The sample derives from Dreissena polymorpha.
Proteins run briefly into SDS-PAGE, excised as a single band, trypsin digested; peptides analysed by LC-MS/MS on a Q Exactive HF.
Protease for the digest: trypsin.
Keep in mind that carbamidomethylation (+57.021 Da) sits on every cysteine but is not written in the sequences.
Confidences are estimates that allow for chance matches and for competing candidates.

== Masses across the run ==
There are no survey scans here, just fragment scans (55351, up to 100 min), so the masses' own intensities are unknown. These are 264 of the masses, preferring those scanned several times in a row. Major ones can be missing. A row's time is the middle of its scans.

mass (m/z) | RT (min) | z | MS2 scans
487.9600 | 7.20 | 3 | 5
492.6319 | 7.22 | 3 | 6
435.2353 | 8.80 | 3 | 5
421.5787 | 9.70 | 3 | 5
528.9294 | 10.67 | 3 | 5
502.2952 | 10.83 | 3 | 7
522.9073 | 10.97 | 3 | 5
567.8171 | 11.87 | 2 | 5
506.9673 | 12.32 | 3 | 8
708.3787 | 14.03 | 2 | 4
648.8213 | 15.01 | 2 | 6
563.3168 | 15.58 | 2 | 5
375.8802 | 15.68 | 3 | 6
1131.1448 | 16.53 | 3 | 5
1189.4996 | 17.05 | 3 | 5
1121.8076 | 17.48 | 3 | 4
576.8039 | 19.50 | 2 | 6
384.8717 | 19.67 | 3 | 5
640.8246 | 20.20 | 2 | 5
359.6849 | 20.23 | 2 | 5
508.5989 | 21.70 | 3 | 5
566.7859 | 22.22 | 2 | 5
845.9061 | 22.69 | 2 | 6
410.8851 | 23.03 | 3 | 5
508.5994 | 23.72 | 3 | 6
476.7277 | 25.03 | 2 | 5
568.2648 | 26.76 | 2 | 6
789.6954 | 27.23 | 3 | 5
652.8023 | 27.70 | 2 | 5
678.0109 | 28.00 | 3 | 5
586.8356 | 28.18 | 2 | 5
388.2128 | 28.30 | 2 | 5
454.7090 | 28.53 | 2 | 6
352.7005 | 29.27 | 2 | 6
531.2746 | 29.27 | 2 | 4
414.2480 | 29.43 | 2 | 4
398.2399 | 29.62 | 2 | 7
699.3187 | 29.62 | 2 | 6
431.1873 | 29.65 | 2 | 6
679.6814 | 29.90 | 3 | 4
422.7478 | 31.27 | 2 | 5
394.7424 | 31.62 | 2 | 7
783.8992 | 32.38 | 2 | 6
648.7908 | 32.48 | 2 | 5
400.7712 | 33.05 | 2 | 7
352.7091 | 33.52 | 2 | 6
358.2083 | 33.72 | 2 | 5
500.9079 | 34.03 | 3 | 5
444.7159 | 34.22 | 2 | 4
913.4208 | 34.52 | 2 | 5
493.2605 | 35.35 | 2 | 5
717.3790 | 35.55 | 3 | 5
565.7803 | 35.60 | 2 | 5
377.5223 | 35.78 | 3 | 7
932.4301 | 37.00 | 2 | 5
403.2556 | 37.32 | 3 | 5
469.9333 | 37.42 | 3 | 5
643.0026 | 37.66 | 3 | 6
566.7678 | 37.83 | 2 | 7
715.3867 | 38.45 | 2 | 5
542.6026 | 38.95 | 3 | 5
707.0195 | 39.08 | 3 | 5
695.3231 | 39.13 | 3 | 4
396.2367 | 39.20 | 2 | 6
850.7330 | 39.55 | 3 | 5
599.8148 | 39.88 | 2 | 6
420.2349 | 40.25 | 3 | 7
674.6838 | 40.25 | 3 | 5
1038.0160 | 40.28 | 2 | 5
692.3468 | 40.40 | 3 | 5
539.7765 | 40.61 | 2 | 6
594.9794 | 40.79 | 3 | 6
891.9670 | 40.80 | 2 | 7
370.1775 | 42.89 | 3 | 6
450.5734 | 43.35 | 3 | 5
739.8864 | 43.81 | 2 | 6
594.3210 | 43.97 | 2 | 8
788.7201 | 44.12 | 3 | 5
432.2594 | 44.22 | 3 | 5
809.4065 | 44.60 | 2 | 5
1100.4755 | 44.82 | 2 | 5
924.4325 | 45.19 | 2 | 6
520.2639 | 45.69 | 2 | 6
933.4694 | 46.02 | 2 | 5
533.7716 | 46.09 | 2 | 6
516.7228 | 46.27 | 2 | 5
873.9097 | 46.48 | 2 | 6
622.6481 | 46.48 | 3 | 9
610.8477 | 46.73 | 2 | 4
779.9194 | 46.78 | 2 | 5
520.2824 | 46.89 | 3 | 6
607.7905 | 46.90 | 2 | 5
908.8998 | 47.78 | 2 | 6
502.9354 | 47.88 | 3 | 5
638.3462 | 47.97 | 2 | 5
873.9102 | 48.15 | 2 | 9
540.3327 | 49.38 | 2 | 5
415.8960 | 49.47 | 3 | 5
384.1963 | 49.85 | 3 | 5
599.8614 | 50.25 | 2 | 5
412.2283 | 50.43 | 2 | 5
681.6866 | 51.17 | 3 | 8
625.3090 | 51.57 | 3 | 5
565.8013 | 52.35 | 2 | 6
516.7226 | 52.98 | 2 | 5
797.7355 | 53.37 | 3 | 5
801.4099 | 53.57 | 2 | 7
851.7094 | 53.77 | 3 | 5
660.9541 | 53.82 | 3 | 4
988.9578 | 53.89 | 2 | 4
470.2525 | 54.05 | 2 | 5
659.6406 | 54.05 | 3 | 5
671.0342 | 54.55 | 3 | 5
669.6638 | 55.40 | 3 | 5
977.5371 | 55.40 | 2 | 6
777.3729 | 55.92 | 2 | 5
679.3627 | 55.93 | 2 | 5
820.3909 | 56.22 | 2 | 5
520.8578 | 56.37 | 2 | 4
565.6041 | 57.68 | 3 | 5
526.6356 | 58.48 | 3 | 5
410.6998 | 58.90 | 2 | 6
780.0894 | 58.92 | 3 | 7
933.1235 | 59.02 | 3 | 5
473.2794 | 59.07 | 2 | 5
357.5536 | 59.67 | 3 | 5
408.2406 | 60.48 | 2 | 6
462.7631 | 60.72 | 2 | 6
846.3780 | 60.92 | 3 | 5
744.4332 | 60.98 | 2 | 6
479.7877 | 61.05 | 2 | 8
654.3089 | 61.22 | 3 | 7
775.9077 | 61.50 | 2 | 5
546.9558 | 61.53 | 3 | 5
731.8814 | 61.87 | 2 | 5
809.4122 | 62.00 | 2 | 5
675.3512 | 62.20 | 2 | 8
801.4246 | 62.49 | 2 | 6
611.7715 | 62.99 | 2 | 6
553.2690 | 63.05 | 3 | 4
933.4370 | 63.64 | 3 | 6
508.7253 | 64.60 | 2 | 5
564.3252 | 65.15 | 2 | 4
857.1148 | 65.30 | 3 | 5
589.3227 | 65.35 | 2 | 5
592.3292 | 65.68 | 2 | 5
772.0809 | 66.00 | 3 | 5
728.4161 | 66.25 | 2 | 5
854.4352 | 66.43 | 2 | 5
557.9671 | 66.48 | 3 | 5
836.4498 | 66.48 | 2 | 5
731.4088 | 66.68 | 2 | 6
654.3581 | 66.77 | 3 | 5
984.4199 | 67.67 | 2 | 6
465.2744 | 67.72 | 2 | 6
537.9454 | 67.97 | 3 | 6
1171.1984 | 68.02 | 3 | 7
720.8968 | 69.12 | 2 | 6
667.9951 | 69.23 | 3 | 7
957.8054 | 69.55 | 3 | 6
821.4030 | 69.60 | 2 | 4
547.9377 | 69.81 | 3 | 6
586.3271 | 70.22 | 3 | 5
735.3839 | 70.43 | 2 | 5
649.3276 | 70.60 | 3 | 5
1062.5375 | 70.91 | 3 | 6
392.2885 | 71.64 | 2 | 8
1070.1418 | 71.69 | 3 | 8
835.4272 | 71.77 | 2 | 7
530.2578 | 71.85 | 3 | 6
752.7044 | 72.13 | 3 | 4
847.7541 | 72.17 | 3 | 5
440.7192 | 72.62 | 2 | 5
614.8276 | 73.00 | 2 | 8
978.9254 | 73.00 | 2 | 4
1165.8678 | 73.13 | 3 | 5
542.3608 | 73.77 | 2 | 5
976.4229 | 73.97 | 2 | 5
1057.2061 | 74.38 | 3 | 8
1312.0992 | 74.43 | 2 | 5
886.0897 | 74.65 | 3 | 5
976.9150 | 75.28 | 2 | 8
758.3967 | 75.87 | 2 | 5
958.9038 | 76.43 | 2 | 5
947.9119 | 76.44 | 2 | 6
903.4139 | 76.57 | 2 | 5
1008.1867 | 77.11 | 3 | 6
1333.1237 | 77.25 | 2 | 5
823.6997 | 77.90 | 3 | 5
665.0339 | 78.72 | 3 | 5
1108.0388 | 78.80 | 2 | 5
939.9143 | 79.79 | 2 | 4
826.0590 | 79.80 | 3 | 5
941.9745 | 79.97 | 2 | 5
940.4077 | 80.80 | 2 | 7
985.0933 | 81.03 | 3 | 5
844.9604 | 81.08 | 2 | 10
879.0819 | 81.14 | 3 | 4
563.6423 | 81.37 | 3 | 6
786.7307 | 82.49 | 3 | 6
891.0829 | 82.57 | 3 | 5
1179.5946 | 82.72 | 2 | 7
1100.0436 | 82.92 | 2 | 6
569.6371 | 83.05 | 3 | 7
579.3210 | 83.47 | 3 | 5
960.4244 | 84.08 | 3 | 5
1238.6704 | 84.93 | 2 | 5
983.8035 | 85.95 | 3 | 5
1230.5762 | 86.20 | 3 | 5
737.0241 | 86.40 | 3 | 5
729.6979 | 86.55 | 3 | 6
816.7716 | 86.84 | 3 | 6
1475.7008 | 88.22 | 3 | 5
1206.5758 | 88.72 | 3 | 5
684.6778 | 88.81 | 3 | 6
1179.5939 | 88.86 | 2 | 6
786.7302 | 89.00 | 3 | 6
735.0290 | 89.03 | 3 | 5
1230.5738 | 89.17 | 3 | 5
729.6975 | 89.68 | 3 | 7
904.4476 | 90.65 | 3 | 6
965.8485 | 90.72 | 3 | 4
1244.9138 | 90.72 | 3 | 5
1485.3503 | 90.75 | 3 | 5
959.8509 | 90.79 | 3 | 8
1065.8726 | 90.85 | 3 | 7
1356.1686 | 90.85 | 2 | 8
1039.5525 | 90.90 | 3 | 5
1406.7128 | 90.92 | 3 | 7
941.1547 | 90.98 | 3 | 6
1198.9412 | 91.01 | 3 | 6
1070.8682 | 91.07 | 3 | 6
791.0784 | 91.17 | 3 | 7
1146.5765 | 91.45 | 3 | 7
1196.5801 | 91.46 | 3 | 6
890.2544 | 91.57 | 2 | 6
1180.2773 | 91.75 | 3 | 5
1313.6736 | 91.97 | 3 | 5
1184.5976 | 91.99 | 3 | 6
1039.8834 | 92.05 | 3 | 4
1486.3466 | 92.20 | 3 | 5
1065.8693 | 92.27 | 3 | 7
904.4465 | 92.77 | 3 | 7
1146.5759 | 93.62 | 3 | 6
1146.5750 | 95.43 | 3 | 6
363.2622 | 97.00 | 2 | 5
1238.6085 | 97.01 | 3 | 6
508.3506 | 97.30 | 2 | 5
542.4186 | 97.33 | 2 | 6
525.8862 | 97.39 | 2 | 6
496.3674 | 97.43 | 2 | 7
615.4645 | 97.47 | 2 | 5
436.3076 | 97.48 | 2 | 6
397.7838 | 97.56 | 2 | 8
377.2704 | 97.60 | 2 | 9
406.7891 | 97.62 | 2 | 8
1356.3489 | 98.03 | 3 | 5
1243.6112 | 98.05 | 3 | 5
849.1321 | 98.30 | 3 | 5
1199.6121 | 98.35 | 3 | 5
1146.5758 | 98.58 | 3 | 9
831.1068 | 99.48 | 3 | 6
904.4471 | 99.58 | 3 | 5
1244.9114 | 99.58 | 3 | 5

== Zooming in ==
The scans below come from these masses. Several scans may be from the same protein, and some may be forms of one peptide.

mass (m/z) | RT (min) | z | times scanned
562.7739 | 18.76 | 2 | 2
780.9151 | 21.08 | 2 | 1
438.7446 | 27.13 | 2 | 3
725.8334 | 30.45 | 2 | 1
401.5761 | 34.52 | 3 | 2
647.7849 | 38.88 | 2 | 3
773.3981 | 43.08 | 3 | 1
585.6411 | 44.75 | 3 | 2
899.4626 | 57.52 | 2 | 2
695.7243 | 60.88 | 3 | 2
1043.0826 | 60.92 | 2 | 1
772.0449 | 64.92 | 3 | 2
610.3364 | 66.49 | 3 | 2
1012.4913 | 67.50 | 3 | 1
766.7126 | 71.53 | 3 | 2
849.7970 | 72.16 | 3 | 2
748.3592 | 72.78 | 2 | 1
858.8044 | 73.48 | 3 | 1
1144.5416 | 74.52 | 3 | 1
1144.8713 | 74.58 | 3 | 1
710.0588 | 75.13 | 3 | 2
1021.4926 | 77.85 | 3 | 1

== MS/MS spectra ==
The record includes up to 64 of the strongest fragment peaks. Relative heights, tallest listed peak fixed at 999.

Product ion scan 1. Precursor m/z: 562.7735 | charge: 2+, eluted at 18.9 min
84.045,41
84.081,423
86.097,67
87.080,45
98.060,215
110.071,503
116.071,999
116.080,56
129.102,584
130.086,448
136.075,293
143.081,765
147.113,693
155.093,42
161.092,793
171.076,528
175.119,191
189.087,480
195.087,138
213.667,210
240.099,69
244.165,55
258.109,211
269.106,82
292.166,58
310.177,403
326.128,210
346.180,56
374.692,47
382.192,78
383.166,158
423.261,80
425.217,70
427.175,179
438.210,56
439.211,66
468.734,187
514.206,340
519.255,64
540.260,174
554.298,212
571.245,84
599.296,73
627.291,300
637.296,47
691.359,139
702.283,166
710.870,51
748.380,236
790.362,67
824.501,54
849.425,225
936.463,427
Suggested sequence: STSTGHMIYK, probability 0.99
From: Elongation factor 1-alpha (Q9U5V4)
Annotated peaks: a2 at 161.09; y1 at 147.11; y1-H2O at 129.10; b2-H2O at 171.08; imm(H) at 110.07; b2 at 189.09; y1-NH3 at 130.09; y8 at 936.46; imm(K-NH3) at 84.08; y2 at 310.18; imm(Y) at 136.08; y6 at 748.38; y7 at 849.43; y4 at 554.30; b3-H2O at 258.11; int GHM at 326.13; y8++ at 468.73; int TGHM at 427.18; b7 at 702.28; int STGH at 383.17; y5 at 691.36; int GH at 195.09; b6 at 571.25; int HM at 269.11; y3 at 423.26; int HMI at 382.19; y7++ at 425.22; imm(L/I) at 86.10; int GHMI at 439.21; y9++ at 519.26; y2-H2O at 292.17; y5++ at 346.18; y6++ at 374.69

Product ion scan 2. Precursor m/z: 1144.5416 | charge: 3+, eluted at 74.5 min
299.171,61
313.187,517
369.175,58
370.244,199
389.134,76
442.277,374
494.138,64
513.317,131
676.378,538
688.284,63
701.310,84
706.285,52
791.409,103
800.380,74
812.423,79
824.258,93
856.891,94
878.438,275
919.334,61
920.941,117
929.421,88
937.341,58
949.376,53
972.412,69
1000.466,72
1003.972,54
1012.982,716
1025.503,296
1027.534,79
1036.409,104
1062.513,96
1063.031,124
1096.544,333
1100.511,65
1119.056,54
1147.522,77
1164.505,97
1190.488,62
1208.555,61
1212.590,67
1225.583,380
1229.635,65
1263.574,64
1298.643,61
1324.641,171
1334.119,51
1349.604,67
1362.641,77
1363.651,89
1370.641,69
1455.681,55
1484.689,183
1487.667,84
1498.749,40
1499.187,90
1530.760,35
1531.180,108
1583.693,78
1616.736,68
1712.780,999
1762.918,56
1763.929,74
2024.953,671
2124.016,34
Suggested sequence: VVKSGDACMADLVPFKPMCVEAFSDYAPLGR with an M+1 precursor, probability 0.90
From: Elongation factor 1-alpha (Q9U5V4)
Annotated peaks: y15 at 1712.78; y6 at 676.38; y11 at 1225.58; y4 at 442.28; y10 at 1096.54; y9 at 1025.50; y8 at 878.44; y13 at 1484.69; y12 at 1324.64; y5 at 513.32; y16++ at 920.94; y7 at 791.41; y15++ at 856.89; int PMC at 389.13; y29++ at 1616.74; int PMCVEA at 688.28; y11-NH3 at 1208.56; y23-H2O++ at 1298.64

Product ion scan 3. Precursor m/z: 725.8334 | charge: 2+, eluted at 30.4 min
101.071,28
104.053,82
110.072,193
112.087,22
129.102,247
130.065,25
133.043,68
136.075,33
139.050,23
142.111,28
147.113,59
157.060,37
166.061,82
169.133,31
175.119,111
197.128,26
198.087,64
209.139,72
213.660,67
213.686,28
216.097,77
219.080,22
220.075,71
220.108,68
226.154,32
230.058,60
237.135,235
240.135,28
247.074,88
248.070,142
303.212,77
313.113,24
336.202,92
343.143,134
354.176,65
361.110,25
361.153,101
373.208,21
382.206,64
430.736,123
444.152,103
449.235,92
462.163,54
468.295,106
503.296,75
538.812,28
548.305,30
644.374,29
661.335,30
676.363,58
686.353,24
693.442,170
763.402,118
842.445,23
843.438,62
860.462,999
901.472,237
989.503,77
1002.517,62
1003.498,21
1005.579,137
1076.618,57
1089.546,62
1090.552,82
Suggested sequence: MDNTEPPFSEKR, probability 0.99
From: Elongation factor 1-alpha (Q9U5V4)
Annotated peaks: y7 at 860.46; y7++ at 430.74; y6 at 763.40; y1 at 175.12; b4-H2O at 444.15; b2 at 247.07; imm(M) at 104.05; y9 at 1090.55; y8 at 989.50; y2 at 303.21; y6++ at 382.21; y7-NH3 at 843.44; b4 at 462.16; int PPFSEK at 686.35; y7-H2O at 842.45; imm(R-NH3) at 112.09; a2 at 219.08; y6-H2O++ at 373.21
Looks chimeric with: CSLSTPQQVGTSGK (2+, m/z 725.35): y1 at 147.11; b2 at 248.07; b3 at 361.15; y5 at 449.24; y6 at 548.31; y7 at 676.36; y9 at 901.47; y10 at 1002.52; y11 at 1089.55

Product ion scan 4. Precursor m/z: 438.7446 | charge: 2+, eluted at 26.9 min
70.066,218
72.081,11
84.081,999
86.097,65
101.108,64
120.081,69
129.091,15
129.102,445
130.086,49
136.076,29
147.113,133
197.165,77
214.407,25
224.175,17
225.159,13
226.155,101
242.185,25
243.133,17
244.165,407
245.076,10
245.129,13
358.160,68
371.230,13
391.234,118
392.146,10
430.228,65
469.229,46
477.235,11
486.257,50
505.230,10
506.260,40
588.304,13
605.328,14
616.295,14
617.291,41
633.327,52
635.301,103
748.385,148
Suggested sequence: KLEDFPK, probability 0.99
From: Elongation factor 1-alpha (Q9U5V4)
Annotated peaks: imm(K-NH3) at 84.08; y1-H2O at 129.10; y2 at 244.17; imm(P) at 70.07; y6 at 748.39; y1 at 147.11; y3 at 391.23; y5 at 635.30; y2-H2O at 226.16; imm(F) at 120.08; int LED at 358.16; precursor-NH3++ at 430.23; imm(L/I) at 86.10; a1 at 101.11; b5 at 633.33; b4 at 486.26; y1-NH3 at 130.09; b4-NH3 at 469.23; y5-H2O at 617.29; y4 at 506.26; b2 at 242.19; b2-H2O at 224.18; int LE at 243.13; a5 at 605.33; b5-NH3 at 616.30; b3 at 371.23; int FP at 245.13; b2-NH3 at 225.16; int ED at 245.08; int EDF at 392.15; int LEDF at 505.23

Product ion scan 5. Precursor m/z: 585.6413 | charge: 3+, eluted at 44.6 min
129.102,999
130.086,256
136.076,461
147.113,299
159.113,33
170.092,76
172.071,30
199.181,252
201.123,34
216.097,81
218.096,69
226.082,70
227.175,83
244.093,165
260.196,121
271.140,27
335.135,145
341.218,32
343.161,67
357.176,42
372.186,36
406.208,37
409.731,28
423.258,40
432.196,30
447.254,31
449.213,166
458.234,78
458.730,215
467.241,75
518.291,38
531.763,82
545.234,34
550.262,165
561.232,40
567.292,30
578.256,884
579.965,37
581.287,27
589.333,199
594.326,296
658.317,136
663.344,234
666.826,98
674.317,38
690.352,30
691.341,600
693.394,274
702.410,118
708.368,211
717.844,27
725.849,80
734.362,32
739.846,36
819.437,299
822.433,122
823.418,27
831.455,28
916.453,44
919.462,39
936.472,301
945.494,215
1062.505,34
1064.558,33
Suggested sequence: RYEEIKNEVGNYIK, probability 0.99
From: Elongation factor 1-alpha (Q9U5V4)
Annotated peaks: y1-H2O at 129.10; b4 at 578.26; b5 at 691.34; imm(Y) at 136.08; y8 at 936.47; b6 at 819.44; y1 at 147.11; y5 at 594.33; y6 at 693.39; y1-NH3 at 130.09; a5 at 663.34; b7-NH3++ at 458.73; y10++ at 589.33; b3 at 449.21; int NE at 244.09; a4 at 550.26; int GNY at 335.14; b11-NH3++ at 658.32; y7 at 822.43; y2 at 260.20; b11++ at 666.83; b8++ at 531.76; int NE-CO at 216.10; b7-H2O++ at 458.23; b7++ at 467.24; int NE-H2O at 226.08; int NEV at 343.16; b7-NH3 at 916.45; y3 at 423.26; b4-NH3 at 561.23; y8-NH3 at 919.46; b5-NH3 at 674.32; precursor-NH3+++ at 579.97; b12-NH3++ at 739.85; int KNE at 372.19; b8 at 1062.51; y9 at 1064.56; int GN at 172.07; b3-NH3 at 432.20; int VGN at 271.14

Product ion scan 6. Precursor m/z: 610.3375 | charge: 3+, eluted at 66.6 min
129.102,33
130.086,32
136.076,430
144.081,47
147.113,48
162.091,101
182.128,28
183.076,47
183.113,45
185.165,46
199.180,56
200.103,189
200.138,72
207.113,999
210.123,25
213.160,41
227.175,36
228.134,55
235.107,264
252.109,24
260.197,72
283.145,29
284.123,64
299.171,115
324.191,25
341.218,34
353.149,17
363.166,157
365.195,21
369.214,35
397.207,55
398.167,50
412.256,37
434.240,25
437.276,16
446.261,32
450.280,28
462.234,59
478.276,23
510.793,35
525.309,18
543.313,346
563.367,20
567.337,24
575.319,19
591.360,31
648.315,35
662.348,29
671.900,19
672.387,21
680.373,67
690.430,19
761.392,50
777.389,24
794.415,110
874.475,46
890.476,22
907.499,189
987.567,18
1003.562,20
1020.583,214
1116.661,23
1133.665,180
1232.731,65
Suggested sequence: SFYAQVIILNHPGEIK, probability 0.99
From: Elongation factor 1-alpha (Q9U5V4)
Annotated peaks: a2 at 207.11; imm(Y) at 136.08; y5 at 543.31; b2 at 235.11; y9 at 1020.58; int AQ at 200.10; y8 at 907.50; y10 at 1133.67; int YAQ at 363.17; int AQV at 299.17; y7 at 794.42; int QV-CO at 200.14; y2 at 260.20; y6 at 680.37; y11 at 1232.73; int PGE at 284.12; int YAQV at 462.23; int II-CO at 199.18; int QV at 228.13; int PGEI at 397.21; b3 at 398.17; y1 at 147.11; int VI-CO at 185.17; int VI at 213.16; int AQVI at 412.26; int II at 227.18; y9++ at 510.79; int QVI at 341.22; y1-H2O at 129.10; y1-NH3 at 130.09; y4 at 446.26; y7-NH3 at 777.39; int NH at 252.11; y10++ at 567.34; int ILNH at 478.28; y8-NH3 at 890.48; int LNH at 365.20; y12-NH3++ at 672.39; y9-NH3 at 1003.56; y12-H2O++ at 671.90

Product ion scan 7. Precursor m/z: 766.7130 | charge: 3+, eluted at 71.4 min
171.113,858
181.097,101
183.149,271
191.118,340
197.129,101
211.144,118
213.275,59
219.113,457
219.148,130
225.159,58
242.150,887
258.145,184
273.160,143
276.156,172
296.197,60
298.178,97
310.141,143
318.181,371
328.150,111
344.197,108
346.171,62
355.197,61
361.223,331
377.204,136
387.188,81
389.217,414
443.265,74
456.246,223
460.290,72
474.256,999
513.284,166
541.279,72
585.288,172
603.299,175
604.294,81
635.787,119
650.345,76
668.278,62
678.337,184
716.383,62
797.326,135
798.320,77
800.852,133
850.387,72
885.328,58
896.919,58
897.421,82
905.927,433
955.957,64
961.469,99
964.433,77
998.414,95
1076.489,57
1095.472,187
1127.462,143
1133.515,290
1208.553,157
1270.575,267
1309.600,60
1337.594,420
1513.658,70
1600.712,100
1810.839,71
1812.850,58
Suggested sequence: AVAFVPISGWHGDNMIEPTEK, probability 0.99
From: Elongation factor 1-alpha (Q9U5V4)
Annotated peaks: y4 at 474.26; b3 at 242.15; b2 at 171.11; int AF at 219.11; y16++ at 905.93; b4 at 389.22; int VAF at 318.18; int AF-CO at 191.12; a4 at 361.22; y10 at 1133.52; int PI-CO at 183.15; y11 at 1270.58; y4-H2O at 456.25; int PISGWH at 678.34; y2-H2O at 258.15; y5 at 603.30; y5-H2O at 585.29; y2 at 276.16; int EPT-H2O at 310.14; y3 at 377.20; y14++ at 800.85; y11++ at 635.79; int PI at 211.14; int EPT at 328.15; int FVP at 344.20; int VP at 197.13; y14 at 1600.71; y8 at 961.47; int PIS at 298.18; y16-NH3++ at 897.42; int PISGW at 541.28; y16 at 1810.84; y13 at 1513.66; y6 at 716.38; int PISG at 355.20; y16-H2O++ at 896.92; y9 at 1076.49

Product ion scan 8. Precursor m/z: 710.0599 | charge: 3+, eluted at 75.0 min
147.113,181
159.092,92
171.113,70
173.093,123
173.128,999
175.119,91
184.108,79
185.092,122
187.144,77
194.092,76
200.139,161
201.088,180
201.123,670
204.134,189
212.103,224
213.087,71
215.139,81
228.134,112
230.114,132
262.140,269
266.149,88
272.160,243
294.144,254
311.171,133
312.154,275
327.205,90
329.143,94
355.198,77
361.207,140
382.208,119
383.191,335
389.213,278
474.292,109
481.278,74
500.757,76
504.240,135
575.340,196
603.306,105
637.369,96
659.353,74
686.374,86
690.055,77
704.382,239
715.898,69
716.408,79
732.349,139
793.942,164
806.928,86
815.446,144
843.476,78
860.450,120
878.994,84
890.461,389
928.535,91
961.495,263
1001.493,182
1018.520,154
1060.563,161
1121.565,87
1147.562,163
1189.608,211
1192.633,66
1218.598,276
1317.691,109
Suggested sequence: no confident match

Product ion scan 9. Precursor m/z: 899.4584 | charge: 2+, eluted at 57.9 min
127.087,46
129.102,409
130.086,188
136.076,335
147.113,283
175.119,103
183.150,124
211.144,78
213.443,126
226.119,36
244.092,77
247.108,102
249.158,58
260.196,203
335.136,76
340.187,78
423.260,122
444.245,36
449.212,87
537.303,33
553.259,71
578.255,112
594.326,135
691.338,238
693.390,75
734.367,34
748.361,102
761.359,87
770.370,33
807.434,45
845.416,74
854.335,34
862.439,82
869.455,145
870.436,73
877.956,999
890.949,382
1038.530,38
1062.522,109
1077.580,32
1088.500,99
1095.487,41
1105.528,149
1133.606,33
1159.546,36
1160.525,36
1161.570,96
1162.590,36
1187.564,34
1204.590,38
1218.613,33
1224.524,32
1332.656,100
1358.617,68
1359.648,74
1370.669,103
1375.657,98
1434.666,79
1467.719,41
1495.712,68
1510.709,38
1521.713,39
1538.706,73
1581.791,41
Relative to scan 5, this peptide measures about 43.00 Da heavier. Recurring here: that scan's b3, b4, b5, y1, y2, y3, y5 and y6. Moved by the same mass, divided by the ion's charge: that scan's b6 to 862.44, b8 to 1105.53, b8++ to 553.26.
Suggested sequence: RYEEIK[Carbamyl]NEVGNYIK, probability 0.90
From: Elongation factor 1-alpha (Q9U5V4)
Annotated peaks: y1-H2O at 129.10; precursor-NH3++ at 890.95; imm(Y) at 136.08; y1 at 147.11; b5 at 691.34; y2 at 260.20; y1-NH3 at 130.09; b8 at 1105.53; y5 at 594.33; y3 at 423.26; b4 at 578.26; b8-NH3 at 1088.50; b11 at 1375.66; b3 at 449.21; b12-NH3++ at 761.36; b6 at 862.44; int NE at 244.09; int GNY at 335.14; y6 at 693.39; b6-NH3 at 845.42; b12 at 1538.71; b8++ at 553.26; b11-NH3 at 1358.62; b12-NH3 at 1521.71; b9 at 1204.59; b9-NH3 at 1187.56; y4 at 537.30

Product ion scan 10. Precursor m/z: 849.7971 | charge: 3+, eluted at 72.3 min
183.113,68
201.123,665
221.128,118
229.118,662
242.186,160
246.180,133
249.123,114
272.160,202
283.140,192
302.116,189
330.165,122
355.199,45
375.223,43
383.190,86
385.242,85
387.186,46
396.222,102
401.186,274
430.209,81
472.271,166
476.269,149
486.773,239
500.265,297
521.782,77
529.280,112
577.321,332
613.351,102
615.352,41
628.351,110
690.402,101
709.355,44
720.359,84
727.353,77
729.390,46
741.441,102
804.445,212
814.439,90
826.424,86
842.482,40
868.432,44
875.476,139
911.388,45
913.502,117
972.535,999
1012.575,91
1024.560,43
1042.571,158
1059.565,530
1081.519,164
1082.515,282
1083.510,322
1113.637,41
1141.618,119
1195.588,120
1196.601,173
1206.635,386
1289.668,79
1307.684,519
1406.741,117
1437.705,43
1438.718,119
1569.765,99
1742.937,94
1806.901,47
Suggested sequence: VETGILKPGM[Oxidation]VVTFSPANITTEVK, probability 0.99
From: Elongation factor 1-alpha (Q9U5V4)
Annotated peaks: y9 at 972.54; a2 at 201.12; b2 at 229.12; y10 at 1059.57; y12 at 1307.68; y11 at 1206.64; y5 at 577.32; b5 at 500.27; int PGM[Oxidation]V at 401.19; y9++ at 486.77; y7 at 804.45; int TGI at 272.16; int PAN at 283.14; int PGM[Oxidation] at 302.12; int LK at 242.19; b10 at 1042.57; y4 at 476.27; y8 at 875.48; y2 at 246.18; b3 at 330.17; b11 at 1141.62; int TF-CO at 221.13; y13 at 1406.74; int TF at 249.12; b7 at 741.44; int PANI at 396.22; b6 at 613.35; y6 at 690.40; y17-CH4SO at 1742.94; int TGIL at 385.24; int KPGM[Oxidation] at 430.21; y12-H2O at 1289.67; b10++ at 521.78; y17 at 1806.90; b4 at 387.19; y3 at 375.22; y19++ at 1024.56; a11 at 1113.64

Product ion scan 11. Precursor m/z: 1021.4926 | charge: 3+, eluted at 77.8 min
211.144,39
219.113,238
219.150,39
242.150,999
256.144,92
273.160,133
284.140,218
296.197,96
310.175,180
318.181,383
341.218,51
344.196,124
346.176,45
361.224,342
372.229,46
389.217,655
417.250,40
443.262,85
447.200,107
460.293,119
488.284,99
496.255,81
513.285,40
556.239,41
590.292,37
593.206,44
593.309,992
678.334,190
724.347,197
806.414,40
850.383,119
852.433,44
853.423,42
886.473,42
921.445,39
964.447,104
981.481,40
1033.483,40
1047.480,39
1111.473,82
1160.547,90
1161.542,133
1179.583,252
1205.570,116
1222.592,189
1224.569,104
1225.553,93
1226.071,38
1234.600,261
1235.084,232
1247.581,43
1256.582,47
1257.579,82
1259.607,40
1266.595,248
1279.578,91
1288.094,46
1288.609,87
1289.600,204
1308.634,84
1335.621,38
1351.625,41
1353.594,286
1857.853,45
Suggested sequence: none found

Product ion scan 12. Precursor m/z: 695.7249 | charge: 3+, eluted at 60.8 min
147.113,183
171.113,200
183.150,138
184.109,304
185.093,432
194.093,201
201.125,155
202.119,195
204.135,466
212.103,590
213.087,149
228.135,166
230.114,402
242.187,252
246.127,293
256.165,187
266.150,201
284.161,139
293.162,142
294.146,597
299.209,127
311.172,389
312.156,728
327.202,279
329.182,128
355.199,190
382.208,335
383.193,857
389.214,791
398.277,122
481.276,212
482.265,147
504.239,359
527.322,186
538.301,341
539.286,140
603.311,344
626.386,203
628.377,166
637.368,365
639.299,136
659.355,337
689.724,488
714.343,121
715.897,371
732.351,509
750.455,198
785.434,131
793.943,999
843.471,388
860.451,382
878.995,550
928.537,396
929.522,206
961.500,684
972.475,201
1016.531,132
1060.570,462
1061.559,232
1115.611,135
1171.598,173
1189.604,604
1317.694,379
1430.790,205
Suggested sequence: QTVAVGVIKEVTKEVDGQGK, probability 0.99
From: Elongation factor 1-alpha (Q9U5V4)
Annotated peaks: y15++ at 793.94; b4-NH3 at 383.19; y4 at 389.21; b3-NH3 at 312.16; y9 at 961.50; y11 at 1189.60; b2-H2O at 212.10; y17++ at 879.00; y7 at 732.35; precursor-H2O+++ at 689.72; y2 at 204.14; y10 at 1060.57; b2 at 230.11; y18++ at 928.54; b3-H2O at 311.17; y16++ at 843.47; y8 at 860.45; y12 at 1317.69; y13++ at 715.90; b7-H2O at 637.37; y5 at 504.24; y6 at 603.31; b6-H2O at 538.30; y12++ at 659.36; b4-H2O at 382.21; int VAVG at 327.20; int IK at 242.19; b5-H2O at 481.28; y13 at 1430.79; int VA at 171.11; b8-H2O at 750.46; a2 at 202.12; int VGV at 256.17; y1 at 147.11; y11-H2O at 1171.60; int AVG at 228.14; int TV at 201.13; b2-NH3 at 213.09; b5-NH3 at 482.27; b6-NH3 at 539.29; y15-NH3++ at 785.43; b3 at 329.18; int GVIK at 398.28; y7-H2O at 714.34

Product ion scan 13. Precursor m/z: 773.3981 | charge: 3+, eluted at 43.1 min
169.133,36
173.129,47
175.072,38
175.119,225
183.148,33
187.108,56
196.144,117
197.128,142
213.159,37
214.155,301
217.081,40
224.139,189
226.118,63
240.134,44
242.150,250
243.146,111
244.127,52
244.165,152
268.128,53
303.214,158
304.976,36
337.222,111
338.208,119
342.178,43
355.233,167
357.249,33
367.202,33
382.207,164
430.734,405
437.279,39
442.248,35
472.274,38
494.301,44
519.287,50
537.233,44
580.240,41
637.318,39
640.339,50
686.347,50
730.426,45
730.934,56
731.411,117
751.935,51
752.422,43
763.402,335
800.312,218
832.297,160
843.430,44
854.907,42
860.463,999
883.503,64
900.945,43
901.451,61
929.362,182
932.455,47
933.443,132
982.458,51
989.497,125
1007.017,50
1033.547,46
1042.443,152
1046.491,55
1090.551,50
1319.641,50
Relative to scan 3, this peptide measures about 867.52 Da heavier. Shared peaks include that scan's y1, y2, y6, y6++, y7, y7++, y8 and y9.
Suggested sequence: QLIVGVNKM[Oxidation]DNTEPPFSEKR, probability 0.99
From: Elongation factor 1-alpha (Q9U5V4)
Annotated peaks: y7 at 860.46; y7++ at 430.73; y6 at 763.40; a2 at 214.16; b2 at 242.15; y1 at 175.12; b2-H2O at 224.14; b3 at 355.23; y6++ at 382.21; y2 at 303.21; y8 at 989.50; b3-NH3 at 338.21; int NK at 243.15; b3-H2O at 337.22; int PPFSEK at 686.35; y9 at 1090.55; y4 at 519.29; y11 at 1319.64; b5-NH3 at 494.30; y7-NH3 at 843.43; int PPF at 342.18; y14++ at 854.91; int SE at 217.08; b4-NH3 at 437.28; int IV at 213.16

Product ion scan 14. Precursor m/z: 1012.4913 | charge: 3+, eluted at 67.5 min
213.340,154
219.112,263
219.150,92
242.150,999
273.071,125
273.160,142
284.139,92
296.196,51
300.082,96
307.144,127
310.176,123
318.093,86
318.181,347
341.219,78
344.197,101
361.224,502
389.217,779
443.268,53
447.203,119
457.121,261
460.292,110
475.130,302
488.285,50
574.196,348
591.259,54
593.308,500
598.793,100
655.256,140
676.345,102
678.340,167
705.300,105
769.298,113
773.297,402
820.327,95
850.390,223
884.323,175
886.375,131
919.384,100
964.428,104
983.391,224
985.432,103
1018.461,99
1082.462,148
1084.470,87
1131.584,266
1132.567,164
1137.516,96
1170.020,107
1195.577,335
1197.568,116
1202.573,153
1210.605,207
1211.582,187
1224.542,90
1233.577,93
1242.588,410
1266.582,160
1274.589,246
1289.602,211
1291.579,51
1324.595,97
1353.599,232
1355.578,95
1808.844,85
Relative to scan 7, this peptide measures about 737.33 Da heavier. Shared peaks include scan 7's b3 and b4. Shifted by that mass, divided by the ion's charge: that scan's y16++ to 1274.59 (y21++ here).
Suggested sequence: AVAFVPISGWHGDNM[Oxidation]IEPTEKM[Oxidation]PWYK, probability 0.60 / anything else, probability 0.40
From: Elongation factor 1-alpha (Q9U5V4), if the peptide is right
Annotated peaks: b3 at 242.15; b4 at 389.22; a4 at 361.22; y4 at 593.31; y21-CH4SO++ at 1242.59; int VAF at 318.18; y9 at 1195.58; y9-CH4SO at 1131.58; y21++ at 1274.59; int PISGWH at 678.34; y2 at 310.18; int PWY at 447.20; a5 at 460.29; y5-CH4SO at 676.35; int FVP at 344.20; b5 at 488.29

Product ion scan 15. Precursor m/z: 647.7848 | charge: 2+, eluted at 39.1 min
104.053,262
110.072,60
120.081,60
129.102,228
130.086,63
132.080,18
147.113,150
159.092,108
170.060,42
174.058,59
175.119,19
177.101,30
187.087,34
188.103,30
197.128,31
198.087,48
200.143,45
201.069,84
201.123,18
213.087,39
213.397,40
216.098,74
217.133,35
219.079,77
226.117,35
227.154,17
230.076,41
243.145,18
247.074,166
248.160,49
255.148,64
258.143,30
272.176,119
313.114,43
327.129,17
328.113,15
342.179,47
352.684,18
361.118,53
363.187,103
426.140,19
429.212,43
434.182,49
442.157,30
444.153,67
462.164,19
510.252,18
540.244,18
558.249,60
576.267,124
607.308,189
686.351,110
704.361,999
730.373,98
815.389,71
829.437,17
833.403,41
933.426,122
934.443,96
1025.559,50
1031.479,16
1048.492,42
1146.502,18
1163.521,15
Against scan 3, this peptide measures about 156.10 Da lighter. Recurring here: that scan's b2 and b4. Shifted by that mass, divided by the ion's charge: that scan's y2 to 147.11 (y1 here), y6 to 607.31 (y5 here), y7 to 704.36 (y6 here), y7++ to 352.68 (y6++ here), y8 to 833.40 (y7 here).
Suggested sequence: MDNTEPPFSEK, probability 0.99
From: Elongation factor 1-alpha (Q9U5V4)
Annotated peaks: y6 at 704.36; imm(M) at 104.05; y1-H2O at 129.10; y5 at 607.31; b2 at 247.07; y1 at 147.11; y6-H2O at 686.35; y3 at 363.19; y8 at 934.44; a2 at 219.08; int NT at 216.10; y7-H2O at 815.39; b4-H2O at 444.15; y1-NH3 at 130.09; imm(F) at 120.08; b3 at 361.12; int NT-H2O at 198.09; int PPF at 342.18; int PPFS at 429.21; y9 at 1048.49; int DN at 230.08; y7 at 833.40; y2-H2O at 258.14; int NT-CO at 188.10; b4 at 462.16; y10-NH3 at 1146.50; y4 at 510.25; y6++ at 352.68; y10 at 1163.52

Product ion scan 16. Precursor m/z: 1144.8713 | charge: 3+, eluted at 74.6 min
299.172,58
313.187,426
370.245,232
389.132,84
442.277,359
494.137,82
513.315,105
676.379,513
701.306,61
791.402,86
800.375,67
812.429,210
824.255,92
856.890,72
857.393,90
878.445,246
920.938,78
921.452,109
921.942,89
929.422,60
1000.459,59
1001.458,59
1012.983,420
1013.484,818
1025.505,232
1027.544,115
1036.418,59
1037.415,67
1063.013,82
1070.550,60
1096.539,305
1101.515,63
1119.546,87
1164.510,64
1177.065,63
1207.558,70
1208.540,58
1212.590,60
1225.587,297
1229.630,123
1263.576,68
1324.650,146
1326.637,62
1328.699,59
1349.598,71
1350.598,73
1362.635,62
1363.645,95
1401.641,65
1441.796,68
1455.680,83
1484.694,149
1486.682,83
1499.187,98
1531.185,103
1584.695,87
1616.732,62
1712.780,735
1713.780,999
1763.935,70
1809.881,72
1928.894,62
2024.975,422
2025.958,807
Suggested sequence: VVKSGDACMADLVPFKPMCVEAFSDYAPLGR with an M+2 precursor, probability 0.90
From: Elongation factor 1-alpha (Q9U5V4)
Annotated peaks: y15 isotope at 1713.78; y15 at 1712.78; y6 at 676.38; y4 at 442.28; y10 at 1096.54; y11 at 1225.59; y8 at 878.45; y9 at 1025.51; y13 at 1484.69; y12 at 1324.65; y5 at 513.32; y15++ isotope at 857.39; y7 at 791.40; int PMC at 389.13; b27-NH3++ at 1486.68; y16++ at 920.94; y15++ at 856.89; y11-H2O at 1207.56; y29++ at 1616.73; b10-H2O at 1001.46

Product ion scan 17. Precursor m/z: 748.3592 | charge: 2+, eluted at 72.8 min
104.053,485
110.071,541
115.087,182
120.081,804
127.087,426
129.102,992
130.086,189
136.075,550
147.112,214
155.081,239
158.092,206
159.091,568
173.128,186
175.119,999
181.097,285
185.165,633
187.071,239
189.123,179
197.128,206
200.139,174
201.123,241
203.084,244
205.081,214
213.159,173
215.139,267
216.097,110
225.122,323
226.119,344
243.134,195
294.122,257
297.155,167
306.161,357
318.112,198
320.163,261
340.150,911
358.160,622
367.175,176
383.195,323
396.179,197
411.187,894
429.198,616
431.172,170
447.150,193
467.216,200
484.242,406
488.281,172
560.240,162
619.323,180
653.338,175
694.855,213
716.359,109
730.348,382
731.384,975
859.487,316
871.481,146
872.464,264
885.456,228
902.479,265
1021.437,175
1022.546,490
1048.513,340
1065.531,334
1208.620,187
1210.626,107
Suggested sequence: M[Oxidation]PWYK[Carbamyl]GWAIER, probability 0.70 / [Carbamyl]-M[Oxidation]PWYKGWAIER, probability 0.10 / MPW[Oxidation]YK[Carbamyl]GWAIER, probability 0.05
From: Elongation factor 1-alpha (Q9U5V4)
Annotated peaks under the best match: y1 at 175.12; y6 at 731.38; imm(W) at 159.09; imm(Y) at 136.08; imm(M) at 104.05; y8-NH3 at 1048.51; y8 at 1065.53; b2-CH4SO at 181.10; y7 at 902.48; y7-NH3 at 885.46; y1-NH3 at 158.09; b3-CH4SO at 367.18; y4 at 488.28; b3 at 431.17; precursor-CH4SO++ at 716.36

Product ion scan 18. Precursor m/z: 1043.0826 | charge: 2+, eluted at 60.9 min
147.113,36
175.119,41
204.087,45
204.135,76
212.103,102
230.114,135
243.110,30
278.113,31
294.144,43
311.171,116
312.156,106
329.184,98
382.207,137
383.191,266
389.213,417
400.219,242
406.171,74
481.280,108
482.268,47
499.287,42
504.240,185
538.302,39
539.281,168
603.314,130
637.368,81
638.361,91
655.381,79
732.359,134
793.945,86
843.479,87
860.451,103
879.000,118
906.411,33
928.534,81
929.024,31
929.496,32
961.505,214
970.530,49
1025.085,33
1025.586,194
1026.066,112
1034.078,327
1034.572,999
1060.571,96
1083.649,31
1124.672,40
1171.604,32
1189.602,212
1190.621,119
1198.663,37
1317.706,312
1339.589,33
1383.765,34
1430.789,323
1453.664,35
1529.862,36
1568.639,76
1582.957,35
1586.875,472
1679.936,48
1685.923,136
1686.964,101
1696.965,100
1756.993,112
The same neutral mass as scan 12, in a different charge state and at about the same time. Shared peaks include scan 12's y10, y11, y12, y13, y15++, y16++, y17++ and y18++.
Suggested sequence: QTVAVGVIKEVTKEVDGQGK, probability 0.99
From: Elongation factor 1-alpha (Q9U5V4)
Annotated peaks: precursor-NH3++ at 1034.57; y15 at 1586.88; y4 at 389.21; precursor-H2O++ at 1034.08; y13 at 1430.79; y12 at 1317.71; b4-NH3 at 383.19; b4 at 400.22; y9 at 961.51; y11 at 1189.60; b10 at 1025.59; y5 at 504.24; b6-NH3 at 539.28; b4-H2O at 382.21; y16 at 1685.92; b2 at 230.11; y7 at 732.36; y6 at 603.31; y17++ at 879.00; b3-H2O at 311.17; y17 at 1756.99; b5-H2O at 481.28; b3-NH3 at 312.16; y8 at 860.45; b2-H2O at 212.10; b16 at 1696.97; b3 at 329.18; y10 at 1060.57; b7-NH3 at 638.36; y16++ at 843.48; y15++ at 793.95; b7-H2O at 637.37; y18++ at 928.53; b7 at 655.38; y2 at 204.14; y19-NH3++ at 970.53; b16-NH3 at 1679.94; b5-NH3 at 482.27; b5 at 499.29; b11 at 1124.67; b6-H2O at 538.30; y1 at 147.11; y14 at 1529.86; y11-H2O at 1171.60; int GQG at 243.11

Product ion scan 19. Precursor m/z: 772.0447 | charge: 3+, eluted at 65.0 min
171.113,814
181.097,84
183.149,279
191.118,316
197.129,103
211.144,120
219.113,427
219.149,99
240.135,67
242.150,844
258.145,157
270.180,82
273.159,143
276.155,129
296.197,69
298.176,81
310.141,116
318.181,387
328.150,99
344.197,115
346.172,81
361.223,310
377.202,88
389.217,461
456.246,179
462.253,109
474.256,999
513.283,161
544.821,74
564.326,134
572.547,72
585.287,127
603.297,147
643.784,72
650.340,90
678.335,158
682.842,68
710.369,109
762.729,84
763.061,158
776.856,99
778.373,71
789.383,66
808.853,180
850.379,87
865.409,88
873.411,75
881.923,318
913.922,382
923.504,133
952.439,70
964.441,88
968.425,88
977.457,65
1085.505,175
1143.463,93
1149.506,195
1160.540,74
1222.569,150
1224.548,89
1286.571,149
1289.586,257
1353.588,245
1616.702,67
Against scan 7, this peptide measures about 16.00 Da heavier. Shared peaks include that scan's b2, b3, b4, y2, y3, y4 and y5. Shifted by that mass, divided by the ion's charge: scan 7's y8 to 977.46, y10 to 1149.51, y11 to 1286.57, y11++ to 643.78, y14 to 1616.70.
Suggested sequence: AVAFVPISGWHGDNM[Oxidation]IEPTEK, probability 0.99
From: Elongation factor 1-alpha (Q9U5V4)
Annotated peaks: y4 at 474.26; b3 at 242.15; b2 at 171.11; b4 at 389.22; int AF at 219.11; int VAF at 318.18; y16++ at 913.92; y16-CH4SO++ at 881.92; int AF-CO at 191.12; a4 at 361.22; int PI-CO at 183.15; y10 at 1149.51; y14++ at 808.85; y4-H2O at 456.25; y10-CH4SO at 1085.51; int PISGWH at 678.34; y2-H2O at 258.15; y11-CH4SO at 1222.57; y11 at 1286.57; y5 at 603.30; y2 at 276.16; y5-H2O at 585.29; int PI at 211.14; int EPT-H2O at 310.14; int FVP at 344.20; int VP at 197.13; y14-CH4SO++ at 776.86; int EPT at 328.15; y3 at 377.20; int PIS at 298.18; y11++ at 643.78; y14 at 1616.70; y8 at 977.46

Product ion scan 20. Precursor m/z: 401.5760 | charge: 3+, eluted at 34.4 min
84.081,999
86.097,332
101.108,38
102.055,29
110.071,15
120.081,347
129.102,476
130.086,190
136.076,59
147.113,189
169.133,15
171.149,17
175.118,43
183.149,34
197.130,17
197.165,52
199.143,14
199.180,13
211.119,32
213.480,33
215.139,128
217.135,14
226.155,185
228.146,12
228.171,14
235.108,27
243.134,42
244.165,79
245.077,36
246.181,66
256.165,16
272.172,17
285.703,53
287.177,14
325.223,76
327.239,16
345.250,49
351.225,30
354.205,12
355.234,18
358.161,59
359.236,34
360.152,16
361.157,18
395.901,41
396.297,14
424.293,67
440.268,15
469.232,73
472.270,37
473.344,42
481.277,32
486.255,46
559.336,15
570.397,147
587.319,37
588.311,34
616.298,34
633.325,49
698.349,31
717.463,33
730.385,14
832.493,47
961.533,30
Compared with scan 4, this peptide measures about 326.23 Da heavier. The peaks in common include that scan's b4, b5 and y1. Moved by the same mass: that scan's y2 to 570.40 (y5 here), y3 to 717.46 (y6 here), y4 to 832.49 (y7 here), y5 to 961.53 (y8 here).
Suggested sequence: KLEDFPKVVK, probability 0.99
From: Elongation factor 1-alpha (Q9U5V4)
Annotated peaks: imm(K-NH3) at 84.08; y1-H2O at 129.10; imm(F) at 120.08; imm(L/I) at 86.10; y1-NH3 at 130.09; y1 at 147.11; int PK at 226.16; y5 at 570.40; int LE-CO at 215.14; int PKV at 325.22; b4-NH3 at 469.23; int PKVV at 424.29; y2 at 246.18; int LED at 358.16; y5++ at 285.70; y3 at 345.25; b5 at 633.33; y7 at 832.49; b4 at 486.26; int LE at 243.13; y4 at 473.34; precursor-NH3+++ at 395.90; a1 at 101.11; y8-H2O++ at 472.27; int ED at 245.08; y6++ at 359.24; b5-NH3 at 616.30; y6 at 717.46; y8++ at 481.28; y8 at 961.53; imm(E) at 102.06; int VV-CO at 171.15; int DFP at 360.15; y3-H2O at 327.24; y2-H2O at 228.17; b6 at 730.39; int VV at 199.14; b3-NH3 at 354.21

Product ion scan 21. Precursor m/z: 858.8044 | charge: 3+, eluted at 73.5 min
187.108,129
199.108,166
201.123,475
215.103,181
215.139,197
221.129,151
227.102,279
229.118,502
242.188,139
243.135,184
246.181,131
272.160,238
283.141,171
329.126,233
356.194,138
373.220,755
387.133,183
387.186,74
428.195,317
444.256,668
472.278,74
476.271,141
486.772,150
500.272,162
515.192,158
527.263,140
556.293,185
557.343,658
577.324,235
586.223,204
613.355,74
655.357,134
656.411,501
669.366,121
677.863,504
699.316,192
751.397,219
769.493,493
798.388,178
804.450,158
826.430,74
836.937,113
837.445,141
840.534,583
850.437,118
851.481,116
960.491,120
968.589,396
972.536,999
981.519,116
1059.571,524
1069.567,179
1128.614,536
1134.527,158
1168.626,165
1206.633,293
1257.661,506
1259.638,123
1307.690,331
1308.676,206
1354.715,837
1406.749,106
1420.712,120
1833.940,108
Against scan 10, the neutral mass is about 27.02 Da heavier. Recurring here: that scan's y5, y7, y9, y9++, y10, y11, y12 and y13. Shifted by that mass: scan 10's b11 to 1168.63.
Suggested sequence: VETGILK[Carbamyl]PGMVVTFSPANITTEVK, probability 0.75 / anything else, probability 0.25
From: Elongation factor 1-alpha (Q9U5V4), if the peptide is right
Annotated peaks: y9 at 972.54; y10 at 1059.57; b2 at 229.12; a2 at 201.12; y12 at 1307.69; y11 at 1206.63; int TGI at 272.16; y5 at 577.32; b10 at 1069.57; int PAN at 283.14; b11 at 1168.63; b5 at 500.27; y7 at 804.45; y9++ at 486.77; y4 at 476.27; y2 at 246.18; y18++ at 981.52; y13 at 1406.75; b4 at 387.19; b6 at 613.36; a5 at 472.28

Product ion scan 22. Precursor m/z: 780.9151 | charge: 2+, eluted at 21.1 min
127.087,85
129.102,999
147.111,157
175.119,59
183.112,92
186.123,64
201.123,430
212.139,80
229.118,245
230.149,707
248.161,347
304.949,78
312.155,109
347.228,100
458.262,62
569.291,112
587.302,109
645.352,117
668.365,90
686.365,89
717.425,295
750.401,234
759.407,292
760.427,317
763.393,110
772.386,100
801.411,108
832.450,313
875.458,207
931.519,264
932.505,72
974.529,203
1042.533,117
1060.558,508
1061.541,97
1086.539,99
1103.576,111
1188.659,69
Suggested sequence: EVTKEVDGQGK[Carbamyl]VTK, probability 0.85 / anything else, probability 0.15
From: Elongation factor 1-alpha (Q9U5V4)
Annotated peaks: y1-H2O at 129.10; y2-H2O at 230.15; a2 at 201.12; y2 at 248.16; y7 at 760.43; b2 at 229.12; y8 at 875.46; y9 at 974.53; y1 at 147.11; b5-H2O at 569.29; y10 at 1103.58; b5 at 587.30; b3-H2O at 312.16; b7 at 801.41; y3 at 347.23; y10-NH3 at 1086.54; b6-H2O at 668.37; b6 at 686.37; b4 at 458.26

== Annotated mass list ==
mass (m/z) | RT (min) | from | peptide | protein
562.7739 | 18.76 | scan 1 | STSTGHMIYK | Elongation factor 1-alpha (Q9U5V4)
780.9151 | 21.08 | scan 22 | EVTKEVDGQGK[Carbamyl]VTK | Elongation factor 1-alpha (Q9U5V4)
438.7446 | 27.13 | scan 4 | KLEDFPK | Elongation factor 1-alpha (Q9U5V4)
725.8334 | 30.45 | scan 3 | MDNTEPPFSEKR | Elongation factor 1-alpha (Q9U5V4)
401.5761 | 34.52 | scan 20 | KLEDFPKVVK | Elongation factor 1-alpha (Q9U5V4)
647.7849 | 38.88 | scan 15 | MDNTEPPFSEK | Elongation factor 1-alpha (Q9U5V4)
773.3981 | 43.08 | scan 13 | QLIVGVNKM[Oxidation]DNTEPPFSEKR | Elongation factor 1-alpha (Q9U5V4)
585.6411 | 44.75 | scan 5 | RYEEIKNEVGNYIK | Elongation factor 1-alpha (Q9U5V4)
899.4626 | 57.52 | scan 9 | RYEEIK[Carbamyl]NEVGNYIK | Elongation factor 1-alpha (Q9U5V4)
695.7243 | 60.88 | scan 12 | QTVAVGVIKEVTKEVDGQGK | Elongation factor 1-alpha (Q9U5V4)
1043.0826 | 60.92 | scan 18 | QTVAVGVIKEVTKEVDGQGK | Elongation factor 1-alpha (Q9U5V4)
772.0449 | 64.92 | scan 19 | AVAFVPISGWHGDNM[Oxidation]IEPTEK | Elongation factor 1-alpha (Q9U5V4)
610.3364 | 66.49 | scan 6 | SFYAQVIILNHPGEIK | Elongation factor 1-alpha (Q9U5V4)
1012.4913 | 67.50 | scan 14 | AVAFVPISGWHGDNM[Oxidation]IEPTEKM[Oxidation]PWYK (uncertain) | Elongation factor 1-alpha (Q9U5V4), if the peptide is right
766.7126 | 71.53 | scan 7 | AVAFVPISGWHGDNMIEPTEK | Elongation factor 1-alpha (Q9U5V4)
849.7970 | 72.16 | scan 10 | VETGILKPGM[Oxidation]VVTFSPANITTEVK | Elongation factor 1-alpha (Q9U5V4)
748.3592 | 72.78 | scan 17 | M[Oxidation]PWYK[Carbamyl]GWAIER (site uncertain) | Elongation factor 1-alpha (Q9U5V4)
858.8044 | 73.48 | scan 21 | VETGILK[Carbamyl]PGMVVTFSPANITTEVK (uncertain) | Elongation factor 1-alpha (Q9U5V4), if the peptide is right
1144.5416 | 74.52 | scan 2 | VVKSGDACMADLVPFKPMCVEAFSDYAPLGR with an M+1 precursor | Elongation factor 1-alpha (Q9U5V4)
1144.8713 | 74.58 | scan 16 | VVKSGDACMADLVPFKPMCVEAFSDYAPLGR with an M+2 precursor | Elongation factor 1-alpha (Q9U5V4)
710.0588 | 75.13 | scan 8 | unlabelled | -
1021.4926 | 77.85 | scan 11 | unlabelled | -

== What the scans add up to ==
- Scans 1, 2, 3, 4, 5, 6, 7, 9, 10, 12, 13, 15, 16, 17, 18, 19, 20 and 22: 14 peptides of Elongation factor 1-alpha (Q9U5V4). These scans cover residues 21-30, 147-179, 187-218, 267-290, 339-354, 386-423 and 431-453 of its 459 residues. Scans 14 and 21 may belong here too.